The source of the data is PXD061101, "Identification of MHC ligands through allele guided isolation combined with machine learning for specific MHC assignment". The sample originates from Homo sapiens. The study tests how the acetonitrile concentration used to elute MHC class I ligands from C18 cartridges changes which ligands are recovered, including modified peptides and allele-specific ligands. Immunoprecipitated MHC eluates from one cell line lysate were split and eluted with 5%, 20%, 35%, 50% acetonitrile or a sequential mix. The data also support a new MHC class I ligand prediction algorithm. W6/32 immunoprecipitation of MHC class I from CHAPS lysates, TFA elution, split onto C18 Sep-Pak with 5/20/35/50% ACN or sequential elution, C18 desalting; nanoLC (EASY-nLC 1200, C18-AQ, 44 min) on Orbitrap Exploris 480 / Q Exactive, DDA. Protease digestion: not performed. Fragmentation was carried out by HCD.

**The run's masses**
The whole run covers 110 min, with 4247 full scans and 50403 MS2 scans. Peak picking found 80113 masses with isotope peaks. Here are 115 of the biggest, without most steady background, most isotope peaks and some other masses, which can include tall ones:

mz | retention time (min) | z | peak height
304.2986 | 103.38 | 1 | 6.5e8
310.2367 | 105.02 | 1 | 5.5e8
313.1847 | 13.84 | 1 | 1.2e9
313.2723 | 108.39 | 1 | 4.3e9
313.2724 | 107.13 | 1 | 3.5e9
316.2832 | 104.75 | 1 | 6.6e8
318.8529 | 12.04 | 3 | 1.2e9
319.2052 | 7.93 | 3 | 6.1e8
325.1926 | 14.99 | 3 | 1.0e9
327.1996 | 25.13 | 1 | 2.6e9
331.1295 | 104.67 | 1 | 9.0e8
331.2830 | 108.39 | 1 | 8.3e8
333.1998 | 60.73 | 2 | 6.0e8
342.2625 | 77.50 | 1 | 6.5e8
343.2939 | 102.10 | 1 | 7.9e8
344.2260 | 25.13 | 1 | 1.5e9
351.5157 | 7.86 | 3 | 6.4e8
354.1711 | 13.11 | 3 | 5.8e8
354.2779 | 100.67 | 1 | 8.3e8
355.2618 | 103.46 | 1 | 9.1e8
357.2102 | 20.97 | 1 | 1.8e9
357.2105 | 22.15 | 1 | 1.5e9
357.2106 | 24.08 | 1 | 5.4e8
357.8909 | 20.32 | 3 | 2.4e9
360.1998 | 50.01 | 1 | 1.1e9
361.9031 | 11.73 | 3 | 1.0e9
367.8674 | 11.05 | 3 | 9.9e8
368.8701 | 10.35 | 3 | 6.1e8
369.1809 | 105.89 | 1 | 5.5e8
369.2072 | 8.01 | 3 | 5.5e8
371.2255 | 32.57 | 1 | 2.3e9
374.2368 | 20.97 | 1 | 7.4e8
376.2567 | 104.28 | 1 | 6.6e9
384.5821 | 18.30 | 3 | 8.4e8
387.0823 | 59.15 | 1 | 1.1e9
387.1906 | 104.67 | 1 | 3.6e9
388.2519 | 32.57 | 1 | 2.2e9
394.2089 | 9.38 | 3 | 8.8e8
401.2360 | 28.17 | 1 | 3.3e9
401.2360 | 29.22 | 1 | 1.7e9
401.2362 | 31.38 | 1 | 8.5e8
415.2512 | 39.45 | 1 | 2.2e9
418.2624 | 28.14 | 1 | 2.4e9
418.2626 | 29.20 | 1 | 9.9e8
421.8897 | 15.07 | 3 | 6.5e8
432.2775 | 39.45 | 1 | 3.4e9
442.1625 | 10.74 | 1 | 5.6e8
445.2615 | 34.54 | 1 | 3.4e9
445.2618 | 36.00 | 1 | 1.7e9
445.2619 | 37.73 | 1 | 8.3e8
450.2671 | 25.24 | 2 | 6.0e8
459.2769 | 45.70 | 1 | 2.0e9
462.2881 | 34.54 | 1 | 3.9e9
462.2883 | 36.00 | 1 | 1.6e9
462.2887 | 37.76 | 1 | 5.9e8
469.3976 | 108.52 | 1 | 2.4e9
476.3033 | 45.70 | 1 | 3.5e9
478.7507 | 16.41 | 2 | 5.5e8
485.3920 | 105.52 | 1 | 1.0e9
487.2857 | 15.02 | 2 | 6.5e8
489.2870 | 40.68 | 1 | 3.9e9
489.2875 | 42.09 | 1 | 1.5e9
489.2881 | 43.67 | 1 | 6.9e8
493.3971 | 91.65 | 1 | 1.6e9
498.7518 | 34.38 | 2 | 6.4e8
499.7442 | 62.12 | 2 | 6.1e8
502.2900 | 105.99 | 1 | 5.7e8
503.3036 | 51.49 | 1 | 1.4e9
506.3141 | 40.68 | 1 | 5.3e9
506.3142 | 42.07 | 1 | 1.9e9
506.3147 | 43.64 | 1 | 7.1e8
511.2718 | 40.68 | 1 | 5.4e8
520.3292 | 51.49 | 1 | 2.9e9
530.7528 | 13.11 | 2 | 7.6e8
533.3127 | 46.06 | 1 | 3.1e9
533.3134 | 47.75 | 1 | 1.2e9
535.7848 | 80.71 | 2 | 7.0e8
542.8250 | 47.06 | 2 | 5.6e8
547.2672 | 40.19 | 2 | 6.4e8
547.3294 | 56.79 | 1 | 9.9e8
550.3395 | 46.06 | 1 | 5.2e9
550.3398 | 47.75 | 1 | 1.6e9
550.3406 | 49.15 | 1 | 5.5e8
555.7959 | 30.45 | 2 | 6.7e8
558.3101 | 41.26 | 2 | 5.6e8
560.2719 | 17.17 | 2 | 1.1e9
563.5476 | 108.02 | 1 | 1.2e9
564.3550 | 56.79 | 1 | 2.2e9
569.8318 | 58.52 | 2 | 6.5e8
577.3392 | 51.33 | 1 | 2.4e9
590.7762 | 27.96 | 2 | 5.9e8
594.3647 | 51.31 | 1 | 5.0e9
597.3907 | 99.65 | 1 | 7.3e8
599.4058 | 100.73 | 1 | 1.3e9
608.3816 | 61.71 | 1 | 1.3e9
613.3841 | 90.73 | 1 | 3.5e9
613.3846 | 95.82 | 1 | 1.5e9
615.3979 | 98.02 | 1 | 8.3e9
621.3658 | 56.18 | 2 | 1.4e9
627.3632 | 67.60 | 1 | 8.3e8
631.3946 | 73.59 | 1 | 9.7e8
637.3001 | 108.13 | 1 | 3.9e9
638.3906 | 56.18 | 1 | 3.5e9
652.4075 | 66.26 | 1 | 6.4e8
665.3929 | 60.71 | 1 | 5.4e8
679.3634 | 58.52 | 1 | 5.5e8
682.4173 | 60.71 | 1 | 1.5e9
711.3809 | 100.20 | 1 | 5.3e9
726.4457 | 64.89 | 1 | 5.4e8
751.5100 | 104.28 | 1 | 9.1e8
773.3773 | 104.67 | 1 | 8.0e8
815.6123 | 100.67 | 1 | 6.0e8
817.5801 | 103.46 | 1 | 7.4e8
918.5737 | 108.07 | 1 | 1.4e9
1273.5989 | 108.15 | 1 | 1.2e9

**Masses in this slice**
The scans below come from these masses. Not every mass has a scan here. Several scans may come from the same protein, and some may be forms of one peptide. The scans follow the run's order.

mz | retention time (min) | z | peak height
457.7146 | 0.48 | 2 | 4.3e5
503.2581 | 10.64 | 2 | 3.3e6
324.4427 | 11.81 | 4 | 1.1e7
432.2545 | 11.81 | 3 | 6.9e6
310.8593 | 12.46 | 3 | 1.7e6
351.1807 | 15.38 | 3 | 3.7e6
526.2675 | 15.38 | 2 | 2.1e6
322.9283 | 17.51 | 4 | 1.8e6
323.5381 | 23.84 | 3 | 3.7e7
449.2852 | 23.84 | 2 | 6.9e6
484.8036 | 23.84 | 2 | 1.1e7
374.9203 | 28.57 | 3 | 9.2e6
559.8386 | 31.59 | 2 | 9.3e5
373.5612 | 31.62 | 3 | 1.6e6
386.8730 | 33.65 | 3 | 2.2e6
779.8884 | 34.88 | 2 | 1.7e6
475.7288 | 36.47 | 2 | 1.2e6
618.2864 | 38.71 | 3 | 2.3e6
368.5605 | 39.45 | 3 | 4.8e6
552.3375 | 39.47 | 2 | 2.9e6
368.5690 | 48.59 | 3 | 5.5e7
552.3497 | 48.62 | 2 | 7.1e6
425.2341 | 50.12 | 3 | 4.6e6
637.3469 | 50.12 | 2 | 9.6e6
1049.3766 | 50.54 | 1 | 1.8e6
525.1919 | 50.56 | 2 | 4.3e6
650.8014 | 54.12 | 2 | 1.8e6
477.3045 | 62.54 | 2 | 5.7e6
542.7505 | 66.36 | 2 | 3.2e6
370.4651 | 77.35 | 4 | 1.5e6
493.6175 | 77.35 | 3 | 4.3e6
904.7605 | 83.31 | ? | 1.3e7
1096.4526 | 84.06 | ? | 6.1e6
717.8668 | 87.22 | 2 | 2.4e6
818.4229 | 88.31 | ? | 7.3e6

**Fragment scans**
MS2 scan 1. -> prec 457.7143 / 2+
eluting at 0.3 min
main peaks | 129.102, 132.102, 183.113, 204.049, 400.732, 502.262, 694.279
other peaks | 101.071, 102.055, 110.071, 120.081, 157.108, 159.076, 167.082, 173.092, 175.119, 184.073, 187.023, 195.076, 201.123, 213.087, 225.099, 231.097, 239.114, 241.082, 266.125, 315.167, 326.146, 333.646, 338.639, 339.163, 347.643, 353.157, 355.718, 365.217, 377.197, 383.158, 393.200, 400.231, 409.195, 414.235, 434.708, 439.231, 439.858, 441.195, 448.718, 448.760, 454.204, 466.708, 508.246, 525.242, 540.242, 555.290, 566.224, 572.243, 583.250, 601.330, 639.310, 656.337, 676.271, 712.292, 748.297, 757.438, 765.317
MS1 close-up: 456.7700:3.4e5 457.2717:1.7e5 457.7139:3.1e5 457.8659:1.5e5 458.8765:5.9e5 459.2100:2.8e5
Possible sequences:
* EETSHQAL (probable, 95%)
From: Conserved oligomeric Golgi complex subunit 7 (COG7, P83436)
Ion assignments:
101.071 → imm(Q)
102.055 → a1
110.071 → imm(H)
132.102 → y1
231.097 → a2
241.082 → b2-H2O
326.146 → internal-TSH
347.643 → b6-H2O++
353.157 → internal-SHQ
383.158 → b7-H2O++
393.200 → y7++
454.204 → internal-TSHQ
555.290 → y5
566.224 → b5-H2O
639.310 → y6-NH3
656.337 → y6
694.279 → b6-H2O
712.292 → b6
765.317 → b7-H2O

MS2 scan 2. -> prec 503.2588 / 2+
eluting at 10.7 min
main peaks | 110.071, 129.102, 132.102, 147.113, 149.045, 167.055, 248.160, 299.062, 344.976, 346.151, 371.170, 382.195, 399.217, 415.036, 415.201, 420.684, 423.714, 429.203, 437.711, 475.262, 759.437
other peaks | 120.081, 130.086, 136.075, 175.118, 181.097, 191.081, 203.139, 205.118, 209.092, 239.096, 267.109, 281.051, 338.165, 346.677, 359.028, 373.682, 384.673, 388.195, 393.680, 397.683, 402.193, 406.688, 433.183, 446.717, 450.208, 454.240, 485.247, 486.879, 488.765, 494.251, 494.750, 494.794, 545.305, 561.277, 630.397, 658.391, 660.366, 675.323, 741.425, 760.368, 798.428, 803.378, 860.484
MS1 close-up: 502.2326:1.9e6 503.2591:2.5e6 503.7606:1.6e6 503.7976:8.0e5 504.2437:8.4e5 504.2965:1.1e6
Possible sequences:
* (pyro)-QPHSKNQAL (confident, 99%)
From: Casein kinase I isoform gamma-2 (CSNK1G2, P78368)
Ion assignments:
110.071 → imm(H)
132.102 → y1
181.097 → a2
191.081 → b2-H2O
203.139 → y2
209.092 → b2
338.165 → b6++
346.151 → b3
393.680 → b7-NH3++
399.217 → y7++
402.193 → b7++
429.203 → b8-NH3++
433.183 → b4
437.711 → b8++
494.251 → prec-H2O++
494.750 → prec-NH3++
561.277 → b5
660.366 → y6
675.323 → b6
803.378 → b7

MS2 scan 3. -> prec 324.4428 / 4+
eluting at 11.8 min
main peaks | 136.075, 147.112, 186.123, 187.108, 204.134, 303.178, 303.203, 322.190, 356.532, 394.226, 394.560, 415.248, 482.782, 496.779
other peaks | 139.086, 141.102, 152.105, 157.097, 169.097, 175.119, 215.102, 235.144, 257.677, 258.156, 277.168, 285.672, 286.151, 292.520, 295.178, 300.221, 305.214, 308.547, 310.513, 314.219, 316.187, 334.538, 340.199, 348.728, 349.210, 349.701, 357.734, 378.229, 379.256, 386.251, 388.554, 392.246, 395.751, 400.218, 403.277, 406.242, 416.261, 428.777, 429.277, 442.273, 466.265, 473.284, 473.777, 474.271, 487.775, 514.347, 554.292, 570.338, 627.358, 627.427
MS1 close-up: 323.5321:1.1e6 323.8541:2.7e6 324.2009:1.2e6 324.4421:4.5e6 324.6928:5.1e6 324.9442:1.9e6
Possible sequences:
* RTKKLSDYVGK (confident, 99%)
From: Cilia- and flagella-associated protein 298 (CFAP298, P57076)
Ion assignments:
136.075 → imm(Y)
147.112 → y1
152.105 → y3++
157.097 → internal-VG
186.123 → y2-H2O
187.108 → y2-NH3
204.134 → y2
257.677 → b4++
258.156 → b2
277.168 → b7+++
303.203 → y3
305.214 → b5-H2O++
314.219 → b5++
348.728 → b6-H2O++
357.734 → b6++
386.251 → b3
406.242 → b7-H2O++
415.248 → b7++
466.265 → y4
487.775 → b8-H2O++
496.779 → b8++
514.347 → b4
627.427 → b5

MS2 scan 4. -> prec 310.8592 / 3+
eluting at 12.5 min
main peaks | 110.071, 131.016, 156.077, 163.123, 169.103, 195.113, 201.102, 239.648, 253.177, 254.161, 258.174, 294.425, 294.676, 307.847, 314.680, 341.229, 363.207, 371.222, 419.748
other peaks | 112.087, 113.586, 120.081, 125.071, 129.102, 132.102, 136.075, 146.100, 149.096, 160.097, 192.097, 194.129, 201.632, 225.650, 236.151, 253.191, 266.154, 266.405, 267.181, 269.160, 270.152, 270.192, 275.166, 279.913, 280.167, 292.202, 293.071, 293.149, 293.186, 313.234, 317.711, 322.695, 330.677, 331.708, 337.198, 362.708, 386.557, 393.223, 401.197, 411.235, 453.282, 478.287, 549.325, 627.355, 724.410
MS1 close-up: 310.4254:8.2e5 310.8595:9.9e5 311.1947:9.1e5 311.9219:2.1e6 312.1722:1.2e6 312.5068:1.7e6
Possible sequences:
* RLAHALLH (confident, 99%)
From: Rab3 GTPase-activating protein non-catalytic subunit (RAB3GAP2, Q9H2M9)
Ion assignments:
110.071 → imm(H)
112.087 → imm(R-NH3)
156.077 → y1
239.648 → b4++
269.160 → y2
270.192 → b2
275.166 → b5++
313.234 → a3
331.708 → b6++
341.229 → b3
393.223 → internal-LAHA
453.282 → y4
478.287 → b4
549.325 → b5

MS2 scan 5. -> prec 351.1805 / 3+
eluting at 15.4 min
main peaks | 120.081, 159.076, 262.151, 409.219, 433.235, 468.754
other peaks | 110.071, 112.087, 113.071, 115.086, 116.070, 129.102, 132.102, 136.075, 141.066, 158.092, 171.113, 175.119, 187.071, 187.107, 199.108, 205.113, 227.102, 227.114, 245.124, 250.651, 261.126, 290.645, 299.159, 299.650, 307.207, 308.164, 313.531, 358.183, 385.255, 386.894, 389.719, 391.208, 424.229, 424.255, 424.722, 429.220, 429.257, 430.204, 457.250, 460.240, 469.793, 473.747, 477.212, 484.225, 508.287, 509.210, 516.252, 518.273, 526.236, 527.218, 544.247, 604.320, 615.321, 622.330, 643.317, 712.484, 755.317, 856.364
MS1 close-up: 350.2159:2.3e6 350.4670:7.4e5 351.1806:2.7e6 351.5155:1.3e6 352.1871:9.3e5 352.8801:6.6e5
Possible sequences:
* DASRNVFSR (confident, 99%)
From: Capping protein, Arp2/3 and myosin-I linker protein 2 (CARMIL2, Q6F5E8)
Ion assignments:
112.087 → imm(R-NH3)
120.081 → imm(F)
158.092 → y1-NH3
159.076 → a2
175.119 → y1
187.071 → b2
205.113 → y3++
245.124 → y2-NH3
262.151 → y2
358.183 → internal-SRN
389.719 → y6++
391.208 → y3-H2O
409.219 → y3
424.229 → y7-H2O++
424.722 → y7-NH3++
429.220 → internal-ASRN
430.204 → b4
433.235 → y7++
457.250 → internal-SRNV
460.240 → y8-NH3++
468.754 → y8++
508.287 → y4
516.252 → a5
526.236 → b5-H2O
527.218 → b5-NH3
544.247 → b5
604.320 → y5-H2O
615.321 → a6
622.330 → y5
643.317 → b6

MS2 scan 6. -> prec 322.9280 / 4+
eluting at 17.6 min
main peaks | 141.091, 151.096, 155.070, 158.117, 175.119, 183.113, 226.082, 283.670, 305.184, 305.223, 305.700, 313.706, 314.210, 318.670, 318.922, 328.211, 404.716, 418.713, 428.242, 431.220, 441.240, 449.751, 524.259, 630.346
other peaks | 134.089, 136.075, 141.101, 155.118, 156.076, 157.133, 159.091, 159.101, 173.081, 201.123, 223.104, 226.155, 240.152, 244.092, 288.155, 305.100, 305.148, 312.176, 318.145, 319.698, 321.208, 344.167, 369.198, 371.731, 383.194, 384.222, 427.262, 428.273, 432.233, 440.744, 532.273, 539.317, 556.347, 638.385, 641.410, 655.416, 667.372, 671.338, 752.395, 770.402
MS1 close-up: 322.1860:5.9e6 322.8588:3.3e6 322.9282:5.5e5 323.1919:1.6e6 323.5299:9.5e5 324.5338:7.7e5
Possible sequences:
* KLWERYTHR (likely, 70%)
From: Poly [ADP-ribose] polymerase tankyrase-2 (TNKS2, Q9H2K2), if the peptide is right
Ion assignments:
136.075 → imm(Y)
159.091 → imm(W)
175.119 → y1
312.176 → y2
318.670 → prec-NH3++++
318.922 → prec-NH3++++ isotope
431.220 → y6++
524.259 → y7++

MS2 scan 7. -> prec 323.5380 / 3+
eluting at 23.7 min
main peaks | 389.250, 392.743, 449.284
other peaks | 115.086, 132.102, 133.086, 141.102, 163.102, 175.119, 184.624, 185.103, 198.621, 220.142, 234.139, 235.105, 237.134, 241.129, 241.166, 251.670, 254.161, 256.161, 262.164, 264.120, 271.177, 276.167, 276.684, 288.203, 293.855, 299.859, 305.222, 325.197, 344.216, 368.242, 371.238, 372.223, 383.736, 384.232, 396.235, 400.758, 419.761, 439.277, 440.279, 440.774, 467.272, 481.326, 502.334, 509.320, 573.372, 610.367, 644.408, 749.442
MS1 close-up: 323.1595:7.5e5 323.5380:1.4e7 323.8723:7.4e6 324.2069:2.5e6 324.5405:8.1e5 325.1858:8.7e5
Possible sequences:
* APRAALTRL (confident, 99%)
From: Conserved oligomeric Golgi complex subunit 7 (COG7, P83436)
Ion assignments:
132.102 → y1
141.102 → a2
163.102 → b3++
198.621 → b4++
234.139 → b5++
251.670 → y4++
254.161 → internal-PR
271.177 → y2-NH3
288.203 → y2
299.859 → y8+++
325.197 → b3
368.242 → a4
371.238 → y3-H2O
372.223 → y3-NH3
389.250 → y3
396.235 → b4
400.758 → y7++
439.277 → a5
440.279 → y8-H2O++
440.774 → y8-NH3++
449.284 → y8++
467.272 → b5
502.334 → y4
509.320 → internal-PRAAL
573.372 → y5
610.367 → internal-PRAALT
644.408 → y6

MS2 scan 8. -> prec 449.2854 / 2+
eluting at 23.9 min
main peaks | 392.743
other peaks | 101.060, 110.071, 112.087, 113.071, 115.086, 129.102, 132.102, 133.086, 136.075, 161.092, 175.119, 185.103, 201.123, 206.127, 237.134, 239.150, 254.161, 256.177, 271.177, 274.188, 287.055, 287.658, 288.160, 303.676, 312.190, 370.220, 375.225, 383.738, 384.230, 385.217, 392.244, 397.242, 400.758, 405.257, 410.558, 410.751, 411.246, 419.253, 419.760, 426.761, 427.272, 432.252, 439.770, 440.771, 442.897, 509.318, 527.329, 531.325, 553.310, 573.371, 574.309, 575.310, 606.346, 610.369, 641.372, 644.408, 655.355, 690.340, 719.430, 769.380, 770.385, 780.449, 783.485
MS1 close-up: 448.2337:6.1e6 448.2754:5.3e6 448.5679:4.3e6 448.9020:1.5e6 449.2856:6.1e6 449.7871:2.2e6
Against scan 7, this peptide measures about 71.04 Da lighter. Shared peaks include scan 7's y1, y5, y6 and y7++. Moved by the same mass: that scan's b3 to 254.161 (b2 here).
Possible sequences:
* PRAALTRL (confident, 99%)
From: Conserved oligomeric Golgi complex subunit 7 (COG7, P83436)
Ion assignments:
112.087 → imm(R-NH3)
132.102 → y1
237.134 → b2-NH3
254.161 → b2
271.177 → y2-NH3
375.225 → b7-NH3++
383.738 → b7++
392.244 → y7-NH3++
400.758 → y7++
440.771 → prec-NH3++
509.318 → b5
573.371 → y5
610.369 → b6
644.408 → y6
783.485 → y7-NH3
Probable co-eluting peptide: DLRPATDYHVR (3+, m/z 448.23): y1 175.119, y2 274.188, b3 385.217, y3 411.246, b5 553.310, y4 574.309, b7 769.380

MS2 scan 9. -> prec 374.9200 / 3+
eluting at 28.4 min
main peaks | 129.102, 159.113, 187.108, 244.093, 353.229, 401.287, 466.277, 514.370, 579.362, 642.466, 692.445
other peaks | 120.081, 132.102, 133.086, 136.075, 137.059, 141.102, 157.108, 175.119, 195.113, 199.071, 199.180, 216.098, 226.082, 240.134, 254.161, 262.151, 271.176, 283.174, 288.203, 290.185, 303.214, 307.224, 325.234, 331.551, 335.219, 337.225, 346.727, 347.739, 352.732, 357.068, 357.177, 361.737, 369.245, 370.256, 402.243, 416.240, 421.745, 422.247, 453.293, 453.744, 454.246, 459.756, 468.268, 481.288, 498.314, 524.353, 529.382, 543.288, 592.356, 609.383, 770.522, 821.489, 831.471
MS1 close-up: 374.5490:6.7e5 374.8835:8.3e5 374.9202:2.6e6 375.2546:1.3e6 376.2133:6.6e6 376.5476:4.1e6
Possible sequences:
* RPVQKLIRL (possible, 50%)
* RPVQKLLRL (possible, 50%)
Leucine and isoleucine cannot be told apart here.
From: FHF complex subunit HOOK interacting protein 2A (FHIP2A, Q5W0V3) (or a close relative)
Ion assignments, assuming the first:
132.102 → y1
254.161 → b2
271.176 → y2-NH3
288.203 → y2
325.234 → a3
335.219 → b3-H2O
352.732 → b6-H2O++
353.229 → b3
361.737 → b6++
369.245 → prec-NH3+++
401.287 → y3
453.293 → a4
481.288 → b4
514.370 → y4
592.356 → b5-NH3
609.383 → b5
642.466 → y5
770.522 → y6
Probable co-eluting peptide: SVNELIYKR (3+, m/z 374.55): y1 175.119, b2 187.108, y2 303.214, y3 466.277, y4 579.362, y5 692.445, y6 821.489

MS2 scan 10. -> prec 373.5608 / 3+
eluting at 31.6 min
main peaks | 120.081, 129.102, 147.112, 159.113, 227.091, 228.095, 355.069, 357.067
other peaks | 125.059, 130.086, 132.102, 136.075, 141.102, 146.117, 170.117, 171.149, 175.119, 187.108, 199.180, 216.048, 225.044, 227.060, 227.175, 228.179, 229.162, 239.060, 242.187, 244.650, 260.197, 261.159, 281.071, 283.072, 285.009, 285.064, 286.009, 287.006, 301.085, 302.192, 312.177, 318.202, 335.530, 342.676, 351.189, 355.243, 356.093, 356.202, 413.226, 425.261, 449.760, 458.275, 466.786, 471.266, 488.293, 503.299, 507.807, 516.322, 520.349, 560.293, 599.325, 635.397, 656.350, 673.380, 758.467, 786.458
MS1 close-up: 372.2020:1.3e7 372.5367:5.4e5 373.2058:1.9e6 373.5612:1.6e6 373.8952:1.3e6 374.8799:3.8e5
Possible sequences:
* SVRQQFLLK (confident, 99%)
From: Rab3 GTPase-activating protein non-catalytic subunit (RAB3GAP2, Q9H2M9)
Ion assignments:
120.081 → imm(F)
129.102 → y1-H2O
130.086 → y1-NH3
147.112 → y1
159.113 → a2
187.108 → b2
242.187 → y2-H2O
260.197 → y2
413.226 → internal-RQQ
458.275 → y7-NH3++
466.786 → y7++
471.266 → b4
507.807 → y8-NH3++
516.322 → y8++
520.349 → y4
560.293 → internal-RQQF
599.325 → b5

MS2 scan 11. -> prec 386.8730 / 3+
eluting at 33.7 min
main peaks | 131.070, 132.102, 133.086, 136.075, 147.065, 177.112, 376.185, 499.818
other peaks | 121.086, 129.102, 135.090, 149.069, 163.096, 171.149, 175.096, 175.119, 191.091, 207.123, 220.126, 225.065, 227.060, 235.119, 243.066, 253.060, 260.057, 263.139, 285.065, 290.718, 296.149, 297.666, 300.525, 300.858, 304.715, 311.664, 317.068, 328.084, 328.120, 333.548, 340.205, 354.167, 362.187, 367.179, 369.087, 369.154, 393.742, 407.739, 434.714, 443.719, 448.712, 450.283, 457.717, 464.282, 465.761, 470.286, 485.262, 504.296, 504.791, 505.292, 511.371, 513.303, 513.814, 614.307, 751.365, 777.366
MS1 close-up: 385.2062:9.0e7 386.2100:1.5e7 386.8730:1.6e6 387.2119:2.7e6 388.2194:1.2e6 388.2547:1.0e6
Possible sequences:
* HPHIHEYLL (confident, 99%)
From: FHF complex subunit HOOK interacting protein 2A (FHIP2A, Q5W0V3) (or a close relative)
Ion assignments:
132.102 → y1
136.075 → imm(Y)
207.123 → a2
235.119 → b2
311.664 → b5++
354.167 → b3-H2O
367.179 → b6-H2O++
376.185 → b6++
448.712 → b7-H2O++
457.717 → b7++
485.262 → b4
614.307 → internal-PHIHE
751.365 → b6
777.366 → internal-PHIHEY

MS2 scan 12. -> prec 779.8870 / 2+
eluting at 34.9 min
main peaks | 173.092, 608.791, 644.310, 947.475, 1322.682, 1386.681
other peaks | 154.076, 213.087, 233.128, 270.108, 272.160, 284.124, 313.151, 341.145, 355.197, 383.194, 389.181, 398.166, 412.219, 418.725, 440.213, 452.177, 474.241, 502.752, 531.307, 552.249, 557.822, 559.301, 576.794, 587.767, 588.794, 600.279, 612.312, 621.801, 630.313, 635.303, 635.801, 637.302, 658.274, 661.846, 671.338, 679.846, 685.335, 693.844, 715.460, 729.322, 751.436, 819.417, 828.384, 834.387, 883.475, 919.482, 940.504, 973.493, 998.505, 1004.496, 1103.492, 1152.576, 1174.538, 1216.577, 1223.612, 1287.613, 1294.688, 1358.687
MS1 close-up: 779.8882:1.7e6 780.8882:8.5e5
Possible sequences:
* IARM(ox)APYQGPDAVPG (confident, 99%)
From: Alpha-actinin-4 (ACTN4, O43707)
Ion assignments:
173.092 → y2
213.087 → internal-PD
270.108 → internal-GPD
272.160 → y3
284.124 → internal-PDA
341.145 → internal-GPDA
383.194 → internal-PDAV
389.181 → internal-PYQ
398.166 → internal-QGPD
440.213 → y5-H2O
474.241 → b8++
502.752 → b9++
531.307 → a5
559.301 → b5
600.279 → b11-NH3++
608.791 → b11++
635.303 → b12-H2O++
635.801 → b12-NH3++
644.310 → b12++
685.335 → b13-NH3++
693.844 → b13++
819.417 → b7
883.475 → b8-CH4SO
919.482 → a8
940.504 → b9-CH4SO
947.475 → b8
1004.496 → b9
1152.576 → b11-CH4SO
1216.577 → b11
1223.612 → b12-CH4SO
1287.613 → b12
1322.682 → b13-CH4SO
1358.687 → a13
1386.681 → b13

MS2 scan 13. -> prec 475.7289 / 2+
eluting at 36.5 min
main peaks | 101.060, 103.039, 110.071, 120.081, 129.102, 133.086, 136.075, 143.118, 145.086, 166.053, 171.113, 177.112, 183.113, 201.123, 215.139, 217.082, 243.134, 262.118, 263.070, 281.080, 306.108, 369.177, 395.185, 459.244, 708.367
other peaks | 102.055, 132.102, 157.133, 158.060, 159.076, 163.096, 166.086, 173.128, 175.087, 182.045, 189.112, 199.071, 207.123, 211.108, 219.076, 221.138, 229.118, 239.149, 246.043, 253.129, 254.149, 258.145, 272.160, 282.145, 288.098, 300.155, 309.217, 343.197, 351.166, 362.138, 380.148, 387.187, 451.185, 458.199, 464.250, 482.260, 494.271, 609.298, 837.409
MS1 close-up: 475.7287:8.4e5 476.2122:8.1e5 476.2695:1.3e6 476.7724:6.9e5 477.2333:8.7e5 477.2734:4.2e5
Possible sequences:
* EVASIAVDM(ox) (confident, 99%)
From: Importin-8 (IPO8, O15397)
Ion assignments:
102.055 → a1
166.053 → y1
201.123 → a2
211.108 → b2-H2O
217.082 → y2-CH4SO
229.118 → b2
258.145 → internal-VAS
263.070 → y2-H2O
272.160 → a3
281.080 → y2
282.145 → b3-H2O
300.155 → b3
343.197 → internal-ASIA
362.138 → y3-H2O
369.177 → b4-H2O
380.148 → y3
387.187 → b4
451.185 → y4
482.260 → b5-H2O

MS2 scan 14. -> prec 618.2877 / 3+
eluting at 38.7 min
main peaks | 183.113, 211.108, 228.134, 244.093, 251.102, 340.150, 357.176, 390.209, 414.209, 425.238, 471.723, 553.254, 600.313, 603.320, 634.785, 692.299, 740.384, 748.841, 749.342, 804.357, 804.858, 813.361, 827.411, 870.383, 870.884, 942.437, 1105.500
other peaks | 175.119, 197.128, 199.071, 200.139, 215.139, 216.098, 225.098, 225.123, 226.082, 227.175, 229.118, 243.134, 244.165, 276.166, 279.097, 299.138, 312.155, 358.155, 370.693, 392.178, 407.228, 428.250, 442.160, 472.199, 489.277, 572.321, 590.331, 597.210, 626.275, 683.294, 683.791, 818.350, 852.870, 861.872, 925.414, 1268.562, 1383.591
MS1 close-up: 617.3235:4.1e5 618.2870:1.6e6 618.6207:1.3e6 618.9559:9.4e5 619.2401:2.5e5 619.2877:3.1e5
Possible sequences:
* LNELDYYDSHNVNTR (confident, 99%)
From: Alpha-actinin-4 (ACTN4, O43707)
Ion assignments:
175.119 → y1
200.139 → a2
211.108 → b2-NH3
215.139 → internal-EL-CO
216.098 → internal-NT
225.098 → internal-SH
225.123 → internal-EL-H2O
226.082 → internal-NE-H2O
228.134 → b2
229.118 → internal-LD
243.134 → internal-EL
244.093 → internal-NE
251.102 → internal-DY-CO
276.166 → y2
279.097 → internal-DY
340.150 → b3-NH3
357.176 → b3
370.693 → y6++
390.209 → y3
392.178 → internal-LDY
414.209 → y7++
442.160 → internal-DYY
471.723 → y8++
472.199 → internal-NELD
489.277 → y4
553.254 → y9++
603.320 → y5
626.275 → y10-NH3++
634.785 → y10++
683.294 → y11-H2O++
683.791 → y11-NH3++
692.299 → y11++
740.384 → y6
748.841 → y12++
749.342 → y12++ isotope
804.357 → y13-H2O++
804.858 → y13-H2O++ isotope
813.361 → y13++
827.411 → y7
861.872 → y14-NH3++
870.383 → y14++
870.884 → y14++ isotope
925.414 → y8-NH3
942.437 → y8
1105.500 → y9
1268.562 → y10
1383.591 → y11

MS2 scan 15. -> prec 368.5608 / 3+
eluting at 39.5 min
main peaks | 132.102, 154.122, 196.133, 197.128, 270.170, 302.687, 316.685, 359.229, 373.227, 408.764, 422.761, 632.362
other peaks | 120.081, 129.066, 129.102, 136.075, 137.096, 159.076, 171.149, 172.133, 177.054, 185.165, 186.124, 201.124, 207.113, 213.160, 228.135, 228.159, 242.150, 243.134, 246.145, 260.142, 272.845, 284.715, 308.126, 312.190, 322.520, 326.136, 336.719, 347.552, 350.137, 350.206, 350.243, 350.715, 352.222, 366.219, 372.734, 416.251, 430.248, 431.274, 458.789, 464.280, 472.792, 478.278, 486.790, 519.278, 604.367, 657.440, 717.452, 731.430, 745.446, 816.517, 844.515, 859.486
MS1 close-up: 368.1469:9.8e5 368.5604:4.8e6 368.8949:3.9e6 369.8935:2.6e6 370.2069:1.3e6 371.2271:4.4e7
Possible sequences:
* QRHPLLVQL (confident, 99%)
From: Dynein axonemal assembly factor 9 (DNAAF9, Q5TEA3)
Ion assignments:
132.102 → y1
185.165 → internal-LV-CO
213.160 → internal-LV
228.135 → internal-VQ
242.150 → y2-H2O
243.134 → y2-NH3
260.142 → b4++
316.685 → b5++
359.229 → y3
373.227 → b6++
422.761 → b7++
478.278 → b8-NH3++
486.790 → b8++
519.278 → b4
604.367 → a5
632.362 → b5
717.452 → a6
745.446 → b6
816.517 → a7
844.515 → b7

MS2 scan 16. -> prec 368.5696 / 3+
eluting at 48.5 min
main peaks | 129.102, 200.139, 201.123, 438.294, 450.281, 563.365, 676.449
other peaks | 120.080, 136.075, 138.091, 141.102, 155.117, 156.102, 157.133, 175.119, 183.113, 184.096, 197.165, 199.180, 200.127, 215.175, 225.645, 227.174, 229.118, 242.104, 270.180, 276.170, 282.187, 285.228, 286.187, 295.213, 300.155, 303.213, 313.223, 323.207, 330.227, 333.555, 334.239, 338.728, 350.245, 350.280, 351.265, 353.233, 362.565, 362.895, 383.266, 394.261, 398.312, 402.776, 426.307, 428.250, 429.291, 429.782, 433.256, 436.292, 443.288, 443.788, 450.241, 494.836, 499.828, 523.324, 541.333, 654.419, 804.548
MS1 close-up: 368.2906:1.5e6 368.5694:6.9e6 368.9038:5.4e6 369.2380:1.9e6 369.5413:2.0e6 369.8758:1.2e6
Possible sequences:
* DLAKIIFKR (confident, 99%)
From: Nuclear autoantigenic sperm protein (NASP, P49321)
Ion assignments:
120.080 → imm(F)
175.119 → y1
199.180 → internal-II-CO
200.139 → internal-AK
201.123 → a2
225.645 → y3++
227.174 → internal-II
229.118 → b2
276.170 → internal-FK
282.187 → y4++
286.187 → y2-NH3
300.155 → b3
303.213 → y2
313.223 → internal-LAK
330.227 → y8+++
338.728 → y5++
362.565 → prec-H2O+++
362.895 → prec-NH3+++
394.261 → y6-NH3++
402.776 → y6++
426.307 → internal-LAKI
428.250 → b4
429.782 → y7-NH3++
433.256 → y3-NH3
438.294 → y7++
450.281 → y3
494.836 → y8++
523.324 → b5-H2O
541.333 → b5
563.365 → y4
654.419 → b6
676.449 → y5
804.548 → y6

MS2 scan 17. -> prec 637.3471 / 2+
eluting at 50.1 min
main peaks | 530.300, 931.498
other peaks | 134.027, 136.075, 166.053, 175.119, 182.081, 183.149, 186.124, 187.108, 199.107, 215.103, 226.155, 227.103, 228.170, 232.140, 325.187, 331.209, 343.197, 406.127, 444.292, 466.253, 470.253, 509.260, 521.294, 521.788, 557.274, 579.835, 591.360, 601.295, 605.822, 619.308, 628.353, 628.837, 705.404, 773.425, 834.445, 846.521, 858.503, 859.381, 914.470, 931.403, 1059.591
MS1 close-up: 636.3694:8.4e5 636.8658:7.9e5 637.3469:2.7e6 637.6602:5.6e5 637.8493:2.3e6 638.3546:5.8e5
Possible sequences:
* DVKPENFLVGR (confident, 99%)
From: Casein kinase I isoform gamma-2 (CSNK1G2, P78368)
Ion assignments:
175.119 → y1
187.108 → a2
199.107 → internal-PE-CO
215.103 → b2
226.155 → internal-KP
227.103 → internal-PE
228.170 → internal-VK
232.140 → y2
325.187 → b3-H2O
331.209 → y3
343.197 → b3
444.292 → y4
466.253 → y8++
521.294 → y9-H2O++
530.300 → y9++
579.835 → y10++
591.360 → y5
601.295 → internal-PENFL
628.837 → prec-NH3++
705.404 → y6
834.445 → y7
914.470 → y8-NH3
931.498 → y8
1059.591 → y9

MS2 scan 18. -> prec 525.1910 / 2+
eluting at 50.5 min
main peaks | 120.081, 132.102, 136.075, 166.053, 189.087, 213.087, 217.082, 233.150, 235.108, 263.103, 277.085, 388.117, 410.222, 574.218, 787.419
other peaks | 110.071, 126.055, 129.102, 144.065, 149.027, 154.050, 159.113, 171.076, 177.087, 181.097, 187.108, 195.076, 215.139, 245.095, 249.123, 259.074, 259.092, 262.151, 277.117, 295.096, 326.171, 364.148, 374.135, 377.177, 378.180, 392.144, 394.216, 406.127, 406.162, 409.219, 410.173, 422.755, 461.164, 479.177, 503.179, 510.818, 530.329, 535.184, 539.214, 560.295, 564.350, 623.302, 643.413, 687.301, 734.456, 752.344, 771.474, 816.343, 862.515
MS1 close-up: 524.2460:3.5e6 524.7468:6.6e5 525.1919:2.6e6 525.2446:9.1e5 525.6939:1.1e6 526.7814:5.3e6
Possible sequences:
* SEFDFEEM(ox) (confident, 99%)
From: Rab GDP dissociation inhibitor beta (GDI2, P50395)
Ion assignments:
120.081 → imm(F)
166.053 → y1
189.087 → a2
217.082 → b2
277.085 → y2-H2O
295.096 → y2
364.148 → b3
374.135 → internal-EFD-H2O
392.144 → internal-EFD
406.127 → y3-H2O
406.162 → internal-FEE
410.173 → internal-FDF
461.164 → b4-H2O
479.177 → b4
539.214 → internal-EFDF

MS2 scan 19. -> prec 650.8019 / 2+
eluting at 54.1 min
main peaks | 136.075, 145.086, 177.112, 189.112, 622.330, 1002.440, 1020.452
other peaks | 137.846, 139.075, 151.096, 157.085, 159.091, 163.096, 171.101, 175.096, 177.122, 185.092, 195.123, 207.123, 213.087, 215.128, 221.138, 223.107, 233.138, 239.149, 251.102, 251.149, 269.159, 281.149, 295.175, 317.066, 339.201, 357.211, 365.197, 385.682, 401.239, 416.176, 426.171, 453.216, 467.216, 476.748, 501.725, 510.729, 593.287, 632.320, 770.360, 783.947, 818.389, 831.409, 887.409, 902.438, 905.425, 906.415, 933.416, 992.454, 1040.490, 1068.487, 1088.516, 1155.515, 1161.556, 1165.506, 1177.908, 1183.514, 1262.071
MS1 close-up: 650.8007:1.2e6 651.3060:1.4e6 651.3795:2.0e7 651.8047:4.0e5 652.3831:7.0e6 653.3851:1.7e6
Possible sequences:
* DPWARGSYSYV (confident, 99%)
From: Lysine-specific histone demethylase 1A (KDM1A, O60341)
Ion assignments:
136.075 → imm(Y)
159.091 → imm(W)
185.092 → a2
213.087 → b2
281.149 → y2
385.682 → b7++
467.216 → b8++
501.725 → b9-H2O++
510.729 → b9++
593.287 → y10++
770.360 → b7
831.409 → y7
902.438 → y8
905.425 → a8
933.416 → b8
992.454 → a9
1002.440 → b9-H2O
1020.452 → b9
1088.516 → y9
1155.515 → a10
1165.506 → b10-H2O
1183.514 → b10

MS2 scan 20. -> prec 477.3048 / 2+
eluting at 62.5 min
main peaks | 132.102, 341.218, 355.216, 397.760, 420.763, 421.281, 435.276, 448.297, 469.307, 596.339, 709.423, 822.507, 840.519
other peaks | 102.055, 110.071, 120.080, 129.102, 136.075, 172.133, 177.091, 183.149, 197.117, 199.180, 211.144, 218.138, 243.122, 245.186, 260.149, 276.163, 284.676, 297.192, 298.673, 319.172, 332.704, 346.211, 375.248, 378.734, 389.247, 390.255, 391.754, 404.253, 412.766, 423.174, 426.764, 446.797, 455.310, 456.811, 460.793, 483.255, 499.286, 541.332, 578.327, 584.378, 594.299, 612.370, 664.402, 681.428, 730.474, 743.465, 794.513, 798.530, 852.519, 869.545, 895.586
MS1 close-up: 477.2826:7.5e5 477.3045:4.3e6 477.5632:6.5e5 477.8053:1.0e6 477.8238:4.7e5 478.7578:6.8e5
Possible sequences:
* LPAKADLLL (probable, 85%)
From: Amino acid transporter heavy chain SLC3A2 (SLC3A2, P08195)
Ion assignments:
132.102 → y1
183.149 → a2
211.144 → b2
245.186 → y2
297.192 → internal-PAK
298.673 → b6++
346.211 → b7-H2O++
355.216 → b7++
420.763 → y8++
483.255 → internal-PAKAD
578.327 → b6-H2O
596.339 → b6
681.428 → a7
709.423 → b7
743.465 → y7
794.513 → a8
822.507 → b8
840.519 → y8

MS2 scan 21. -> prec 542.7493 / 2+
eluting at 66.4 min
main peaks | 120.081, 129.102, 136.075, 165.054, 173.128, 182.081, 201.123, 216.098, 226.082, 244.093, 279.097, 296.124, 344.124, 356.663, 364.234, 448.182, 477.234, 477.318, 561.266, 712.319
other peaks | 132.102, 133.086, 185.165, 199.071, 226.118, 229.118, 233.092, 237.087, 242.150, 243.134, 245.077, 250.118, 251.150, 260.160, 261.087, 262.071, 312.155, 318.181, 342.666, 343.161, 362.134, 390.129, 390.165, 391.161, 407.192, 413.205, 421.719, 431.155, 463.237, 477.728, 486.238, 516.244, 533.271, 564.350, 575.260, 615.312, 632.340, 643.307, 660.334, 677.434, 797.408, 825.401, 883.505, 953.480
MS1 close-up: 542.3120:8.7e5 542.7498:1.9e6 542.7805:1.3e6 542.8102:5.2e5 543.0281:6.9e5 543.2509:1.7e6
Possible sequences:
* NEFGLVENY (confident, 99%)
From: ADP-ribosylation factor-like protein 13B (ARL13B, Q3SXY8)
Ion assignments:
120.081 → imm(F)
136.075 → imm(Y)
182.081 → y1
216.098 → a2
226.082 → b2-H2O
244.093 → b2
279.097 → y2-NH3
296.124 → y2
318.181 → internal-FGL
343.161 → internal-VEN
391.161 → b3
431.155 → b4-NH3
448.182 → b4
533.271 → a5
561.266 → b5
632.340 → a6
643.307 → b6-NH3
660.334 → b6
Probable co-eluting peptide: TVIIHIPQY (2+, m/z 542.31): b2 201.123, y3 407.192, b5 564.350, b6 677.434, y7 883.505

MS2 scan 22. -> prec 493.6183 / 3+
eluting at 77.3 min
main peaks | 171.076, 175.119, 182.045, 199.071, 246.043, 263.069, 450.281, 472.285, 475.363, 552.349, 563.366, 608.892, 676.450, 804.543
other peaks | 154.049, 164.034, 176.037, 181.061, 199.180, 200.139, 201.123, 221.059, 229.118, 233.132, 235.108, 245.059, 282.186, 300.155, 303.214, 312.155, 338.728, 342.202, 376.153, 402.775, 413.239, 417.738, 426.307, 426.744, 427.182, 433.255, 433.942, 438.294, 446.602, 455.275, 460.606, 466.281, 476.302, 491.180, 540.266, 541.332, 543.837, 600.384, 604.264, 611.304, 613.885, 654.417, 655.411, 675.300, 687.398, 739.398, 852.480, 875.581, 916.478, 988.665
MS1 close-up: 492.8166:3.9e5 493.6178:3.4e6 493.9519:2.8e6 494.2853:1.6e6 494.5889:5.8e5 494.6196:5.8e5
Compared with scan 16, the neutral mass is about 375.15 Da heavier. The peaks in common include scan 16's y3, y4, y4++, y5, y5++, y6, y6++ and y7++. Moved by the same mass, divided by the ion's charge: that scan's b2 to 604.264 (b5 here), b3 to 675.300 (b6 here), b5 to 916.478 (b8 here), y8+++ to 455.275 (y11+++ here).
Possible sequences:
* DM(ox)LDLAKIIFKR (confident, 99%)
From: Nuclear autoantigenic sperm protein (NASP, P49321)
Ion assignments:
175.119 → y1
199.071 → b2-CH4SO
200.139 → internal-AK
201.123 → internal-LD-CO
229.118 → internal-LD
245.059 → b2-H2O
263.069 → b2
282.186 → y4++
300.155 → internal-DLA
303.214 → y2
312.155 → b3-CH4SO
338.728 → y5++
342.202 → internal-LDL
376.153 → b3
402.775 → y6++
413.239 → internal-LDLA
426.307 → internal-LAKI
427.182 → b4-CH4SO
433.255 → y3-NH3
438.294 → y7++
450.281 → y3
455.275 → y11+++
472.285 → prec-CH4SO+++
491.180 → b4
540.266 → b5-CH4SO
543.837 → y9-NH3++
552.349 → y9++
563.366 → y4
600.384 → y10-NH3++
604.264 → b5
608.892 → y10++
611.304 → b6-CH4SO
675.300 → b6
676.450 → y5
739.398 → b7-CH4SO
804.543 → y6
852.480 → b8-CH4SO
875.581 → y7
916.478 → b8
988.665 → y8

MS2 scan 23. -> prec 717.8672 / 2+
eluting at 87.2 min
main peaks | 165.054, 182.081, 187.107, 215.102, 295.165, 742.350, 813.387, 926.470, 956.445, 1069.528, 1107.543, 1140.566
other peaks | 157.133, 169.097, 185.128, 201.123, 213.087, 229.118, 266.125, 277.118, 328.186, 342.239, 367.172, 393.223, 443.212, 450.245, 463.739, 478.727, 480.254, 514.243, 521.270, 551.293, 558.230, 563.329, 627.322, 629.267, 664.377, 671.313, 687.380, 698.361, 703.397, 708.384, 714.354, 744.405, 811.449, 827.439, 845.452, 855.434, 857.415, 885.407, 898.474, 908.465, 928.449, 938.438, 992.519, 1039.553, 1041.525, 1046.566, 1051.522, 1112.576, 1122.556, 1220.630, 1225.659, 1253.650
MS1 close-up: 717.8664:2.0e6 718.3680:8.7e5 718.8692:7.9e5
Possible sequences:
* DVIDFTGHALALY (confident, 99%)
From: Rab GDP dissociation inhibitor beta (GDI2, P50395) (or a close relative)
Ion assignments:
157.133 → internal-AL-CO
182.081 → y1
185.128 → internal-AL
187.107 → a2
201.123 → internal-ID-CO
215.102 → b2
229.118 → internal-ID
266.125 → internal-GHA
295.165 → y2
328.186 → b3
367.172 → internal-TGHA
393.223 → internal-HALA
443.212 → b4
478.727 → b9++
687.380 → y6
744.405 → y7
827.439 → y8-H2O
845.452 → y8
857.415 → a8
885.407 → b8
928.449 → a9
938.438 → b9-H2O
956.445 → b9
992.519 → y9
1051.522 → b10-H2O
1069.528 → b10
1107.543 → y10
1112.576 → a11
1122.556 → b11-H2O
1140.566 → b11
1220.630 → y11
1225.659 → a12
1253.650 → b12

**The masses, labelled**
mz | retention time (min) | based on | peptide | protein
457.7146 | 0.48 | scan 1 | EETSHQAL | COG7
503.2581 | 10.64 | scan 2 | (pyro)-QPHSKNQAL | CSNK1G2
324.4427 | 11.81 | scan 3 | RTKKLSDYVGK | CFAP298
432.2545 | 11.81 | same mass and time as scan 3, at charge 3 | RTKKLSDYVGK | CFAP298
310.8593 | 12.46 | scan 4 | RLAHALLH | RAB3GAP2
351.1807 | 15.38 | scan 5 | DASRNVFSR | CARMIL2
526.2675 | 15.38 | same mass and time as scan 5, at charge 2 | DASRNVFSR | CARMIL2
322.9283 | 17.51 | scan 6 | KLWERYTHR (uncertain) | TNKS2, if the peptide is right
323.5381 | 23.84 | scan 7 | APRAALTRL | COG7
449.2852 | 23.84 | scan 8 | PRAALTRL | COG7
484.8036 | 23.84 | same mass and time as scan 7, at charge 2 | APRAALTRL | COG7
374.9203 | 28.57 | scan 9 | RPVQKLIRL (I or L uncertain) | FHIP2A (or a close relative)
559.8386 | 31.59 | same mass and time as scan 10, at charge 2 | SVRQQFLLK | RAB3GAP2
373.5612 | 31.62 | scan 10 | SVRQQFLLK | RAB3GAP2
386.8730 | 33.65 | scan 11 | HPHIHEYLL | FHIP2A (or a close relative)
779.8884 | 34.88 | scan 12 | IARM(ox)APYQGPDAVPG | ACTN4
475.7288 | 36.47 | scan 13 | EVASIAVDM(ox) | IPO8
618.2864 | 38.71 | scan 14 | LNELDYYDSHNVNTR | ACTN4
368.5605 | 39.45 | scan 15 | QRHPLLVQL | DNAAF9
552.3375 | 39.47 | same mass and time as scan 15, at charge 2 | QRHPLLVQL | DNAAF9
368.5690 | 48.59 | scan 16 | DLAKIIFKR | NASP
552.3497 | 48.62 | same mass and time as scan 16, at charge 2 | DLAKIIFKR | NASP
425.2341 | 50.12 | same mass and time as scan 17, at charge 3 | DVKPENFLVGR | CSNK1G2
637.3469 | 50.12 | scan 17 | DVKPENFLVGR | CSNK1G2
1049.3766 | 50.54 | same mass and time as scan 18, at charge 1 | SEFDFEEM(ox) | GDI2
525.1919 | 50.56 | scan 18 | SEFDFEEM(ox) | GDI2
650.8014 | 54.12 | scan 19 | DPWARGSYSYV | KDM1A
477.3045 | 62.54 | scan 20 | LPAKADLLL | SLC3A2
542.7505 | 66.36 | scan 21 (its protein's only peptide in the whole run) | NEFGLVENY | ARL13B (rests on one peptide)
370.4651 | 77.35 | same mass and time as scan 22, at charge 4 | DM(ox)LDLAKIIFKR | NASP
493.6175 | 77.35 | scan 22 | DM(ox)LDLAKIIFKR | NASP
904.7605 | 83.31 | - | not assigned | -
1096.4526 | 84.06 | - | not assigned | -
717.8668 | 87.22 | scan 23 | DVIDFTGHALALY | GDI2 (or a close relative)
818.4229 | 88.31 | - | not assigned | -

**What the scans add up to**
- Scans 1, 7 and 8: 3 peptides of Conserved oligomeric Golgi complex subunit 7 (COG7, P83436). These scans cover residues 56-63 and 566-574 of its 770 residues.
- Scans 2 and 17: 2 peptides of Casein kinase I isoform gamma-2 (CSNK1G2, P78368). These scans cover residues 165-175 and 356-364 of its 415 residues.
- Scans 4 and 10: 2 peptides of Rab3 GTPase-activating protein non-catalytic subunit (RAB3GAP2, Q9H2M9). These scans cover residues 1211-1219 and 1311-1318 of its 1393 residues.
- Scans 9 and 11: 2 peptides of FHF complex subunit HOOK interacting protein 2A (FHIP2A, Q5W0V3). These scans cover residues 130-138 and 669-677 of its 765 residues. Each could also come from a close relative.
- Scans 12 and 14: 2 peptides of Alpha-actinin-4 (ACTN4, O43707). These scans cover residues 480-494 and 880-894 of its 911 residues.
- Scans 16 and 22: 2 peptides of Nuclear autoantigenic sperm protein (NASP, P49321). These scans cover residues 520-531 of its 788 residues.
- Scans 18 and 23: 2 peptides of Rab GDP dissociation inhibitor beta (GDI2, P50395). These scans cover residues 180-192 and 427-434 of its 445 residues. 1 of the peptides could also come from a close relative.